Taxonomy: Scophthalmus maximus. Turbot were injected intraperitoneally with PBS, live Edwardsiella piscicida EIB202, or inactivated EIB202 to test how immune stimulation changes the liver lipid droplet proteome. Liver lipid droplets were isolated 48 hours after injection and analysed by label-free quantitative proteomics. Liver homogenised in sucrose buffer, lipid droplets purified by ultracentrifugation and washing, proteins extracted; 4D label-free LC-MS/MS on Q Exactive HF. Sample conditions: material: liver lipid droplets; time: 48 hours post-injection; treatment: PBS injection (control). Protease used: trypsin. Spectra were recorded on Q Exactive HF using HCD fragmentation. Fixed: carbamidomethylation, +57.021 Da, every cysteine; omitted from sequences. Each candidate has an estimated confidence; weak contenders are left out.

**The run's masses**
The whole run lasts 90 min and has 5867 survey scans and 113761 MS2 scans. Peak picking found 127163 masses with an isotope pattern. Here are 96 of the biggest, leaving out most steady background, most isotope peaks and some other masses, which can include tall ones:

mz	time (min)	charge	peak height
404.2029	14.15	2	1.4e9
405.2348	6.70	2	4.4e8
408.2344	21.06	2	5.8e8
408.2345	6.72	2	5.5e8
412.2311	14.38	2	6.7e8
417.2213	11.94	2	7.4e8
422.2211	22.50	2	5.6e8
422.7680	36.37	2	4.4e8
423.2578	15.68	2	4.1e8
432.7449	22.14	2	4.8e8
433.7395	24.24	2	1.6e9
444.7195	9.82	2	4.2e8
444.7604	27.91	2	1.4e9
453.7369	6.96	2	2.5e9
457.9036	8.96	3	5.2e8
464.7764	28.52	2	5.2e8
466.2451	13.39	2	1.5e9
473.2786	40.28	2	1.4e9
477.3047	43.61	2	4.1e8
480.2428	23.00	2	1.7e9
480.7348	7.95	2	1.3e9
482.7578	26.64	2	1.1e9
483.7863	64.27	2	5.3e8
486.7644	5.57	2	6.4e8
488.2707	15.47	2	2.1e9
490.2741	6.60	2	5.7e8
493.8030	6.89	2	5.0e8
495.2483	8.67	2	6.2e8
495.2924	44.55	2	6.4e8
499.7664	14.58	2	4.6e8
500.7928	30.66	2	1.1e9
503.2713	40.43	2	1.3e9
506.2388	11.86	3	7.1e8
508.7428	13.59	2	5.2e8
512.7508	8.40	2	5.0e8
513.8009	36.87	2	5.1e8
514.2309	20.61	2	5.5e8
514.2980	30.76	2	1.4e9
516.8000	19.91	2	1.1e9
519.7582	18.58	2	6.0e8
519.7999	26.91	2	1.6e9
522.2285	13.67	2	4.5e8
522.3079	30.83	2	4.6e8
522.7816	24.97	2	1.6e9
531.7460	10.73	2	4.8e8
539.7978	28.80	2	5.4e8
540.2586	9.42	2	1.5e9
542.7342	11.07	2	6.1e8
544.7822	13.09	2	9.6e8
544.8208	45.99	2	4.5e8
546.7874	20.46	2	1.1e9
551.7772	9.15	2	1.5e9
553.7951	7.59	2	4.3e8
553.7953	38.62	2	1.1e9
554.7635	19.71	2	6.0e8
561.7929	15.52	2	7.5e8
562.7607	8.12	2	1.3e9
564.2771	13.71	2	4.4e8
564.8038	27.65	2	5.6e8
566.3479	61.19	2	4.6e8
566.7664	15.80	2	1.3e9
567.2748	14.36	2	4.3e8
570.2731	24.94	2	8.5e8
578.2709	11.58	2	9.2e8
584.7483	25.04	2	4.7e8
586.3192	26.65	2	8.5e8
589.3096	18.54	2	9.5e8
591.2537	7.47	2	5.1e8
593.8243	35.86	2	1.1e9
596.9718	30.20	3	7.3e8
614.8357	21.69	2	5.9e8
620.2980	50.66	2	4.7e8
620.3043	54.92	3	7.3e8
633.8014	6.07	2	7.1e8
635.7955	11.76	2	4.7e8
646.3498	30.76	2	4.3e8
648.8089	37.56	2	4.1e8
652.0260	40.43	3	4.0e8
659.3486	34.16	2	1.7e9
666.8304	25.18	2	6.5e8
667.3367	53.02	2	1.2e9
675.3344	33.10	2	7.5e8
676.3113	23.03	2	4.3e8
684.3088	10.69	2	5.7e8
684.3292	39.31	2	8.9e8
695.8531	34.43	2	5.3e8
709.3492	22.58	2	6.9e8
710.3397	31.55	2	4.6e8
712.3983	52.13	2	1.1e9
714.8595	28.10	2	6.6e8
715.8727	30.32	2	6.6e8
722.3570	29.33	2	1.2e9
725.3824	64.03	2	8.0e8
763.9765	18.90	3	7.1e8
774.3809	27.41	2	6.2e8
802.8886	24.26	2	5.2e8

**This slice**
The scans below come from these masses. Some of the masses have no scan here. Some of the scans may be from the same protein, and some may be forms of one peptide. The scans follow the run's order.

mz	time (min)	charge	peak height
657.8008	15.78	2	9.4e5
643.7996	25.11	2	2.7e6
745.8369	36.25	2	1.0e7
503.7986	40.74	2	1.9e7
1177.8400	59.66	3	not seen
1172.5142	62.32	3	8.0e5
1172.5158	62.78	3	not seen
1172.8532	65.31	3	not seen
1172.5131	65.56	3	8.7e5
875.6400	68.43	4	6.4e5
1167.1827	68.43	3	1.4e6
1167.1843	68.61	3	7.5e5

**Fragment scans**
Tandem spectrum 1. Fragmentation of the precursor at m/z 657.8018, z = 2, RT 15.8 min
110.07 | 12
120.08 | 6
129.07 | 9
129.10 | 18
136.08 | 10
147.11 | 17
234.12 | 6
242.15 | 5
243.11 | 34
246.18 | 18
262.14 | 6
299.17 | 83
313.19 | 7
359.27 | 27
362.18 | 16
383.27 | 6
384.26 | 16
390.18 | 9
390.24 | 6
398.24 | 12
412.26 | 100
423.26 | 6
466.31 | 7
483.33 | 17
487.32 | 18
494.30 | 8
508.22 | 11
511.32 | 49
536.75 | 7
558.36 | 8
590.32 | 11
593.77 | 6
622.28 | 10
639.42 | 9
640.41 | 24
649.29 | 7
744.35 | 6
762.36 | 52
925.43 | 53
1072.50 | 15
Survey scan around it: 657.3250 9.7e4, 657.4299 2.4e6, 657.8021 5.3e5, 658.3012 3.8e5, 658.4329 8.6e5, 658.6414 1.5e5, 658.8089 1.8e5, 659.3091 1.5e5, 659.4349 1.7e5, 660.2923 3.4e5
Leading candidate: AGNFYGDAEKDK (0.99)
From: Calreticulin (calr3b, A0A8D3C1W1)
Fragment ions: 925.43 y8 | 762.36 y7 | 243.11 b3 | 129.10 y1-H2O | 147.11 y1 | 362.18 a4 | 1072.50 y9 | 590.32 y5 | 136.08 Imm-Y | 622.28 y11^2 | 390.18 b4 | 129.07 b2 | 536.75 y9^2 | 649.29 prec-NH3^2 | 390.24 y3 | 262.14 y2 | 593.77 y10^2 | 744.35 y7-H2O | 120.08 Imm-F

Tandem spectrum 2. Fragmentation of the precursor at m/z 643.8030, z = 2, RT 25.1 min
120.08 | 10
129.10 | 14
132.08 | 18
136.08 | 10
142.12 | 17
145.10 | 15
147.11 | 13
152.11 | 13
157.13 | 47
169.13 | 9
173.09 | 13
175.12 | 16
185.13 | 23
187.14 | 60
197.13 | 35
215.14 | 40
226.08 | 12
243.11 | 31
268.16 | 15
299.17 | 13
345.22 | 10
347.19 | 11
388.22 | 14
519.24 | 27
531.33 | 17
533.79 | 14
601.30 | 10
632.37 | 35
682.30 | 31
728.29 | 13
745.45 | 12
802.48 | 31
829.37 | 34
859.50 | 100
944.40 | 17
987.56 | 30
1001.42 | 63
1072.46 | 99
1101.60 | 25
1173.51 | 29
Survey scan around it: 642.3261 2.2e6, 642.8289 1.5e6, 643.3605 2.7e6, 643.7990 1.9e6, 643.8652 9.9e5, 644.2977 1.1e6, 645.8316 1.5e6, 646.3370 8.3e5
Leading candidate: LTAGN[+0.9840]FYGDAEK (0.99)
From: Calreticulin (calr3b, A0A8D3C1W1)
Fragment ions: 1072.46 y10 | 1001.42 y9 | 187.14 a2 | 215.14 b2 | 197.13 b2-H2O | 829.37 y7 | 682.30 y6 | 1173.51 y11 | 519.24 y5 | 944.40 y8 | 268.16 b3-H2O | 145.10 int(TA-CO) | 129.10 y1-H2O | 173.09 int(TA) | 147.11 y1 | 347.19 y3 | 136.08 Imm-Y | 120.08 Imm-F

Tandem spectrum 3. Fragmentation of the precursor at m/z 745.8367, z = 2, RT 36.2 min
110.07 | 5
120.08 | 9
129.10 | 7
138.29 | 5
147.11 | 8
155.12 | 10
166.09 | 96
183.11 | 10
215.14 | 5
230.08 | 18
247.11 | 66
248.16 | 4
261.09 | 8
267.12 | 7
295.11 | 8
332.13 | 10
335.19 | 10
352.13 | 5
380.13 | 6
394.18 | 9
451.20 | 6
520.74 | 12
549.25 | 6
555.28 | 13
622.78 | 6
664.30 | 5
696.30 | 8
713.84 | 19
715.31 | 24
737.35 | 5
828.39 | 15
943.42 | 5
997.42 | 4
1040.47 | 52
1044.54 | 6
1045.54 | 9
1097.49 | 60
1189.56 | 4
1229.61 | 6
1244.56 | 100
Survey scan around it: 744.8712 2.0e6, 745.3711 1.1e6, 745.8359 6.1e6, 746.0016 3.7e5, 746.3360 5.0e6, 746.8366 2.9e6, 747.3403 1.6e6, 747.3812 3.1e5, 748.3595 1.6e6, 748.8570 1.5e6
Leading candidate: VM[+15.9949]FGPDICGYSTK (0.99)
From: Calreticulin (calr3b, A0A8D3C1W1)
Fragment ions: 1244.56 y11 | 247.11 b2 | 1097.49 y10 | 1040.47 y9 | 715.31 y6 | 713.84 prec-CH4SO^2 | 828.39 y7 | 555.28 y5 | 520.74 y9^2 | 335.19 y3 | 183.11 b2-CH4SO | 394.18 b3 | 120.08 Imm-F | 295.11 int(M[+15.9949]F) | 147.11 y1 | 696.30 y12^2 | 129.10 y1-H2O | 267.12 int(M[+15.9949]F-CO) | 549.25 y10^2 | 451.20 b4 | 622.78 y11^2 | 664.30 y12-CH4SO^2 | 943.42 y8 | 352.13 int(M[+15.9949]FG) | 248.16 y2

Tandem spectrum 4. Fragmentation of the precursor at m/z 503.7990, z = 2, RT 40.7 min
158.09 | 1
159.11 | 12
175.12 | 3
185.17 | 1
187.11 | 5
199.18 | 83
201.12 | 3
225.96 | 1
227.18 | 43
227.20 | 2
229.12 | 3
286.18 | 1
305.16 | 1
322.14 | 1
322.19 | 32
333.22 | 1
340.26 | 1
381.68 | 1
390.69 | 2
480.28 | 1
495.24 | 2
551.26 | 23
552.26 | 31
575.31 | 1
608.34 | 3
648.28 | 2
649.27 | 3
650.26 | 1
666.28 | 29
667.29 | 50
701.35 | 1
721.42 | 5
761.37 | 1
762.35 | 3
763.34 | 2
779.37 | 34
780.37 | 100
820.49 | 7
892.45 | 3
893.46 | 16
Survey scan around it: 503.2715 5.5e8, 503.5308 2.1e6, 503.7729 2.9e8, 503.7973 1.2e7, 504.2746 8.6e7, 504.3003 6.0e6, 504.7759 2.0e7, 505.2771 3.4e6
Leading candidate: SVVIQFSVK (0.90)
From: Calreticulin (calr3b, A0A8D3C1W1)
Fragment ions: 159.11 a2 | 820.49 y7 | 187.11 b2 | 721.42 y6 | 608.34 y5 | 480.28 y4 | 286.18 b3 | 333.22 y3
Apparently also in the isolation window: LLLDGGDFR/2 at m/z 503.27, with 175.12 y1 | 227.18 b2 | 322.19 y2 | 340.26 b3 | 551.26 y5 | 666.28 y6 | 779.37 y7 | 892.45 y8

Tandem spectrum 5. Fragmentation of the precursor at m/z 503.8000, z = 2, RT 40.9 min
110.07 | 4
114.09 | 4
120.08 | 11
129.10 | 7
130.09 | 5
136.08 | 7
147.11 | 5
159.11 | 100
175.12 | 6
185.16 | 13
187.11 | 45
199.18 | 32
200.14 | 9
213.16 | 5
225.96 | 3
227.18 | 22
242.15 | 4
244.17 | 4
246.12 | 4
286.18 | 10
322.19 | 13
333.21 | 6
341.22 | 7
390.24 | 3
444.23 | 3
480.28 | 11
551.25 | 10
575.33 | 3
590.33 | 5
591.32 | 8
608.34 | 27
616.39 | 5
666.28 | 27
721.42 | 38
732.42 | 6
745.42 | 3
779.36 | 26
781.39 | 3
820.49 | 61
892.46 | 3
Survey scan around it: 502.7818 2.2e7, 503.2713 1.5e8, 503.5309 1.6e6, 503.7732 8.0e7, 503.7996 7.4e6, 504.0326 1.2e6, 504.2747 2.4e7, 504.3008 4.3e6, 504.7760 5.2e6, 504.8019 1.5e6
Same precursor as scan 4 and at about the same time. The peaks in common include scan 4's b2, b3, y3, y4, y5, y6 and y7.
Leading candidate: SVVIQFSVK (0.99)
From: Calreticulin (calr3b, A0A8D3C1W1)
Fragment ions: 159.11 a2 | 820.49 y7 | 187.11 b2 | 721.42 y6 | 608.34 y5 | 185.16 int(VI-CO) | 120.08 Imm-F | 480.28 y4 | 286.18 b3 | 591.32 y5-NH3 | 341.22 int(VIQ) | 129.10 y1-H2O | 333.21 y3 | 147.11 y1 | 130.09 y1-NH3 | 213.16 int(VI) | 590.33 y5-H2O | 242.15 int(IQ)

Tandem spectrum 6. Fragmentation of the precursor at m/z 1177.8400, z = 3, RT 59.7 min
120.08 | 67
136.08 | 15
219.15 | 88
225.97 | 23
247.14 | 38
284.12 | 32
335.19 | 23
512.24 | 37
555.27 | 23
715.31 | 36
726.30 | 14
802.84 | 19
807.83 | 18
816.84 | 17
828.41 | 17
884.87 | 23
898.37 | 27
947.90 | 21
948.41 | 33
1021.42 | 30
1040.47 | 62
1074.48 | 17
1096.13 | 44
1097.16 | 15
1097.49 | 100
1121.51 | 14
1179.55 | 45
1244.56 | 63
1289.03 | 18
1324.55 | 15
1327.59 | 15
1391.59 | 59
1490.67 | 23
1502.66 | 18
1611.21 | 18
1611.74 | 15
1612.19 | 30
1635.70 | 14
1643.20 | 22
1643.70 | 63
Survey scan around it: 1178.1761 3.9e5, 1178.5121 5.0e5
Against scan 3, this peptide measures about 2040.84 Da heavier. Recurring here: scan 3's y3, y5, y6, y9, y10 and y11. Shifted by that mass, divided by the ion's charge: scan 3's y11^2 to 1643.20 (y29^2 here).
Leading candidate: VFPADLDQANM[+15.9949]HGESSYYVM[+15.9949]FGPDICGYSTK (0.90)
From: Calreticulin (calr3b, A0A8D3C1W1)
Fragment ions: 1097.49 y10 | 219.15 a2 | 120.08 Imm-F | 1643.70 y29^2 iso1 | 1244.56 y11 | 1040.47 y9 | 1391.59 y12 | 247.14 b2 | 512.24 int(PADLD) | 715.31 y6 | 284.12 int(PAD) | 1021.42 b18^2 | 1490.67 y13 | 335.19 y3 | 555.27 y5 | 1643.20 y29^2 | 1327.59 y12-CH4SO | 136.08 Imm-Y | 1635.70 y14-H2O

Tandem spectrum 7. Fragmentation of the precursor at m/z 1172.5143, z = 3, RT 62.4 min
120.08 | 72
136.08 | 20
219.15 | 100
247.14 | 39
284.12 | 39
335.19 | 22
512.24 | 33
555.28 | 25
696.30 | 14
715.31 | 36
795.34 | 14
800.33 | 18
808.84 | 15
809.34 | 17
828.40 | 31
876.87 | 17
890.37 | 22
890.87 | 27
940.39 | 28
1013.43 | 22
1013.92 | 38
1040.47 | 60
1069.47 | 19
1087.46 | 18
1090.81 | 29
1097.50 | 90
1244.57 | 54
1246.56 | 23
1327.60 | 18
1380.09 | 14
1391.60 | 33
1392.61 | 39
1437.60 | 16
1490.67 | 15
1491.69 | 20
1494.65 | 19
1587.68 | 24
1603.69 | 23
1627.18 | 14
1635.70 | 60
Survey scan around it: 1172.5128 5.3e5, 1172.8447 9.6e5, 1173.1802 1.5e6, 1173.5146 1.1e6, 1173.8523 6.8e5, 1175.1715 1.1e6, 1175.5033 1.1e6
Relative to scan 6, this peptide measures about 15.98 Da lighter. Shared peaks include scan 6's y3, y5, y6, y9, y10, y11, y12 and y13. Moved by the same mass, divided by the ion's charge: scan 6's b18^2 to 1013.43.
Leading candidate: VFPADLDQANMHGESSYYVM[+15.9949]FGPDICGYSTK (0.90)
From: Calreticulin (calr3b, A0A8D3C1W1)
Fragment ions: 219.15 a2 | 1097.50 y10 | 120.08 Imm-F | 1040.47 y9 | 1244.57 y11 | 1392.61 b25-NH3^2 | 247.14 b2 | 284.12 int(PAD) | 1013.92 b18^2 iso1 | 715.31 y6 | 512.24 int(PADLD) | 1391.60 y12 | 828.40 y7 | 555.28 y5 | 1013.43 b18^2 | 335.19 y3 | 136.08 Imm-Y | 1327.60 y12-CH4SO | 1490.67 y13 | 696.30 y12^2

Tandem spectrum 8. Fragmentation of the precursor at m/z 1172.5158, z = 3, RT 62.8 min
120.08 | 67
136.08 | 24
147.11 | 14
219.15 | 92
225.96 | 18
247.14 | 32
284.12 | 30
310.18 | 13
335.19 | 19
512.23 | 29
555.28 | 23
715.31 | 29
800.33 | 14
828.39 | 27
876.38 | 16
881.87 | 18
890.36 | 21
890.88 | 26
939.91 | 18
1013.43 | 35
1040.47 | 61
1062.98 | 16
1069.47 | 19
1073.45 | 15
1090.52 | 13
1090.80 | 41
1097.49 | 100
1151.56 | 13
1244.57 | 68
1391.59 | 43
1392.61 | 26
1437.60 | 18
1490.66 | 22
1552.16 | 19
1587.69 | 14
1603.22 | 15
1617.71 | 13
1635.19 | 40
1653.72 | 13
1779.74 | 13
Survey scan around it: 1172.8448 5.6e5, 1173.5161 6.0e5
Same precursor as scan 7 and at about the same time. Shared peaks include scan 7's y5, y6, y7, y9, y10, y11, y12 and y13.
Leading candidate: VFPADLDQANMHGESSYYVM[+15.9949]FGPDICGYSTK (0.90)
From: Calreticulin (calr3b, A0A8D3C1W1)
Fragment ions: 1097.49 y10 | 219.15 a2 | 1244.57 y11 | 120.08 Imm-F | 1040.47 y9 | 1391.59 y12 | 1635.19 y29^2 | 1013.43 b18^2 | 247.14 b2 | 284.12 int(PAD) | 512.23 y9-NH3^2 | 715.31 y6 | 828.39 y7 | 1392.61 b25-NH3^2 | 136.08 Imm-Y | 555.28 y5 | 1490.66 y13 | 335.19 y3 | 1062.98 b19^2 | 147.11 y1 | 1653.72 y14

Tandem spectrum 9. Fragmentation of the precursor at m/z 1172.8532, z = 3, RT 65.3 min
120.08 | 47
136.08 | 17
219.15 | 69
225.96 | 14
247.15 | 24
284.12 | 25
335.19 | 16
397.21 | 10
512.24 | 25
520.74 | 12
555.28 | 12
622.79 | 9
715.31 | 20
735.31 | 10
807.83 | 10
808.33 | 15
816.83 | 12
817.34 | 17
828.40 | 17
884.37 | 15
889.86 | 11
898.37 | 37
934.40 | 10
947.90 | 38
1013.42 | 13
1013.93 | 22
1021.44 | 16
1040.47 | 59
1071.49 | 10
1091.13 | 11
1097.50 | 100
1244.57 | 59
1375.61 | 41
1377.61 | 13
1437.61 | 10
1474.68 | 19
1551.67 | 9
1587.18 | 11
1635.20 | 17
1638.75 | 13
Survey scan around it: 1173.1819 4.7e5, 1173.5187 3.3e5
Leading candidate: VFPADLDQANM[+15.9949]HGESSYYVMFGPDICGYSTK isolated at M+1 (0.85); or anything else (0.15)
From: Calreticulin (calr3b, A0A8D3C1W1)
Fragment ions: 1097.50 y10 | 219.15 a2 | 1244.57 y11 | 1040.47 y9 | 120.08 Imm-F | 1375.61 y12 | 512.24 int(PADLD) | 284.12 int(PAD) | 247.15 b2 | 715.31 y6 | 1474.68 y13 | 1635.20 y29^2 | 136.08 Imm-Y | 828.40 y7 | 1021.44 b18^2 | 335.19 y3 | 555.28 y5 | 520.74 y9^2 | 397.21 int(PADL) | 622.79 y11^2

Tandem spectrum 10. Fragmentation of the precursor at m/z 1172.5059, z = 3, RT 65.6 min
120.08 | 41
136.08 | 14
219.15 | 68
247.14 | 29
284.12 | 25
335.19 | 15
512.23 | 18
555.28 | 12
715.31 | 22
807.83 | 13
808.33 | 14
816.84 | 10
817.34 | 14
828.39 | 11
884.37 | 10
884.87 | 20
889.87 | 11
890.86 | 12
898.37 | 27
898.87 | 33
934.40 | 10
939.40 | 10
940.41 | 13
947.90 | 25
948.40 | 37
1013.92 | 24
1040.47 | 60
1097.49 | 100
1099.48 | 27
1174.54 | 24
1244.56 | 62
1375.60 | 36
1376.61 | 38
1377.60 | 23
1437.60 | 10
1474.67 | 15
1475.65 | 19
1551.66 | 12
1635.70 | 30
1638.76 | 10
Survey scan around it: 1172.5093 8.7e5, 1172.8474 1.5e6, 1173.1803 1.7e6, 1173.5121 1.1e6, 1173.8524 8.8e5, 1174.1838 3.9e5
The same precursor as scan 7, but 3 min later. A modification may sit on another residue here, which would move the fragments between the two sites. The peaks in common include that scan's b2, y3, y5, y6, y7, y9, y10 and y11.
Leading candidate: VFPADLDQANM[+15.9949]HGESSYYVMFGPDICGYSTK (0.90)
From: Calreticulin (calr3b, A0A8D3C1W1)
Fragment ions: 1097.49 y10 | 219.15 a2 | 1244.56 y11 | 1040.47 y9 | 120.08 Imm-F | 1376.61 y12 iso1 | 1375.60 y12 | 247.14 b2 | 284.12 int(PAD) | 715.31 y6 | 512.23 int(PADLD) | 1474.67 y13 | 335.19 y3 | 136.08 Imm-Y | 555.28 y5 | 828.39 y7

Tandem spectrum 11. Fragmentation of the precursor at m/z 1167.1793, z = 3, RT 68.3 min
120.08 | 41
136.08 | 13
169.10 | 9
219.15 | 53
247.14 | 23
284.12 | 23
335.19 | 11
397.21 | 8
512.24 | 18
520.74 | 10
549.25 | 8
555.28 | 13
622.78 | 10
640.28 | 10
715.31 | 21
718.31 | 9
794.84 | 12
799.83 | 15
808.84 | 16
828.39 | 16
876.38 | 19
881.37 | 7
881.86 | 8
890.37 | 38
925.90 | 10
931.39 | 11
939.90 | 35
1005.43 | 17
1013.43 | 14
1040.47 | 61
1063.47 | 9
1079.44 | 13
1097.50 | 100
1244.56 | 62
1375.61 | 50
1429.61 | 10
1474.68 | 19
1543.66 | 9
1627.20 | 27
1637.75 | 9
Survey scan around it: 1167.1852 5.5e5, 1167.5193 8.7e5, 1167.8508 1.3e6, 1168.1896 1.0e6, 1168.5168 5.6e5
Compared with scan 10, the neutral mass is about 15.98 Da lighter. Shared peaks include that scan's y5, y6, y7, y9, y10, y11, y12 and y13.
Leading candidate: VFPADLDQANMHGESSYYVMFGPDICGYSTK (0.90)
From: Calreticulin (calr3b, A0A8D3C1W1)
Fragment ions: 1097.50 y10 | 1244.56 y11 | 1040.47 y9 | 219.15 a2 | 1375.61 y12 | 120.08 Imm-F | 1627.20 y29^2 | 247.14 b2 | 284.12 int(PAD) | 715.31 y6 | 1474.68 y13 | 512.24 int(PADLD) | 828.39 y7 | 1013.43 b18^2 | 136.08 Imm-Y | 555.28 y5 | 335.19 y3 | 520.74 y9^2 | 622.78 y11^2 | 169.10 int(PA) | 1637.75 y14 | 549.25 y10^2 | 397.21 int(PADL)

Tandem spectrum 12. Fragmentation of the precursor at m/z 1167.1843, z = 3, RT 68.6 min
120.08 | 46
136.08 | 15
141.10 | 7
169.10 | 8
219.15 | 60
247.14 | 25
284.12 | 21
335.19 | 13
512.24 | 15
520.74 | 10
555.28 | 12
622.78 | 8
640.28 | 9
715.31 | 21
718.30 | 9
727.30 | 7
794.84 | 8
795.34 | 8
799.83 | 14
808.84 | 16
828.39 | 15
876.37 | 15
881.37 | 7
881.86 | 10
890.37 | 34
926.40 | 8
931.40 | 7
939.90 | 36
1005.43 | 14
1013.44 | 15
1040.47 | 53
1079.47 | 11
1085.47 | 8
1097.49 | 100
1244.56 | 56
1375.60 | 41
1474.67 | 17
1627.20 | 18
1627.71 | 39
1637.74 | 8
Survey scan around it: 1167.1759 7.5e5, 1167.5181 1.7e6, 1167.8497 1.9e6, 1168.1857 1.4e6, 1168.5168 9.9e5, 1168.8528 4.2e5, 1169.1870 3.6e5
The same precursor as scan 11 and at about the same time. The peaks in common include scan 11's y9^2, y10, y11, y11^2, y12, y13, y14 and y29^2.
Leading candidate: VFPADLDQANMHGESSYYVMFGPDICGYSTK (0.90)
From: Calreticulin (calr3b, A0A8D3C1W1)
Fragment ions: 1097.49 y10 | 219.15 a2 | 1244.56 y11 | 1040.47 y9 | 120.08 Imm-F | 1375.60 y12 | 1627.71 y29^2 iso1 | 247.14 b2 | 284.12 int(PAD) | 715.31 y6 | 1627.20 y29^2 | 1474.67 y13 | 828.39 y7 | 512.24 int(PADLD) | 136.08 Imm-Y | 1013.44 b18^2 | 335.19 y3 | 555.28 y5 | 520.74 y9^2 | 169.10 int(PA) | 1637.74 y14 | 622.78 y11^2 | 141.10 int(PA-CO)

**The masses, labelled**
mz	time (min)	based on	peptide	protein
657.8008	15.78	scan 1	AGNFYGDAEKDK	calr3b
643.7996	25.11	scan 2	LTAGN[+0.9840]FYGDAEK	calr3b
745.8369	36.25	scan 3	VM[+15.9949]FGPDICGYSTK	calr3b
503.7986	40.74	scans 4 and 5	SVVIQFSVK	calr3b
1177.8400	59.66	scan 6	VFPADLDQANM[+15.9949]HGESSYYVM[+15.9949]FGPDICGYSTK	calr3b
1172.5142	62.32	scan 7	VFPADLDQANMHGESSYYVM[+15.9949]FGPDICGYSTK	calr3b
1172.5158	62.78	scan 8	VFPADLDQANMHGESSYYVM[+15.9949]FGPDICGYSTK	calr3b
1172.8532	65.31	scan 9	VFPADLDQANM[+15.9949]HGESSYYVMFGPDICGYSTK isolated at M+1	calr3b
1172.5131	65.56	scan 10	VFPADLDQANM[+15.9949]HGESSYYVMFGPDICGYSTK	calr3b
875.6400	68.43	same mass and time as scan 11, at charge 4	VFPADLDQANMHGESSYYVMFGPDICGYSTK	calr3b
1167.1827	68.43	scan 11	VFPADLDQANMHGESSYYVMFGPDICGYSTK	calr3b
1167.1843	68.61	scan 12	VFPADLDQANMHGESSYYVMFGPDICGYSTK	calr3b

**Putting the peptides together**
- Scans 1, 2, 3, 4, 5, 6, 7, 8, 9, 10, 11 and 12: 5 peptides of Calreticulin (calr3b, A0A8D3C1W1). These scans cover residues 54-67, 93-101 and 115-145 of its 424 residues.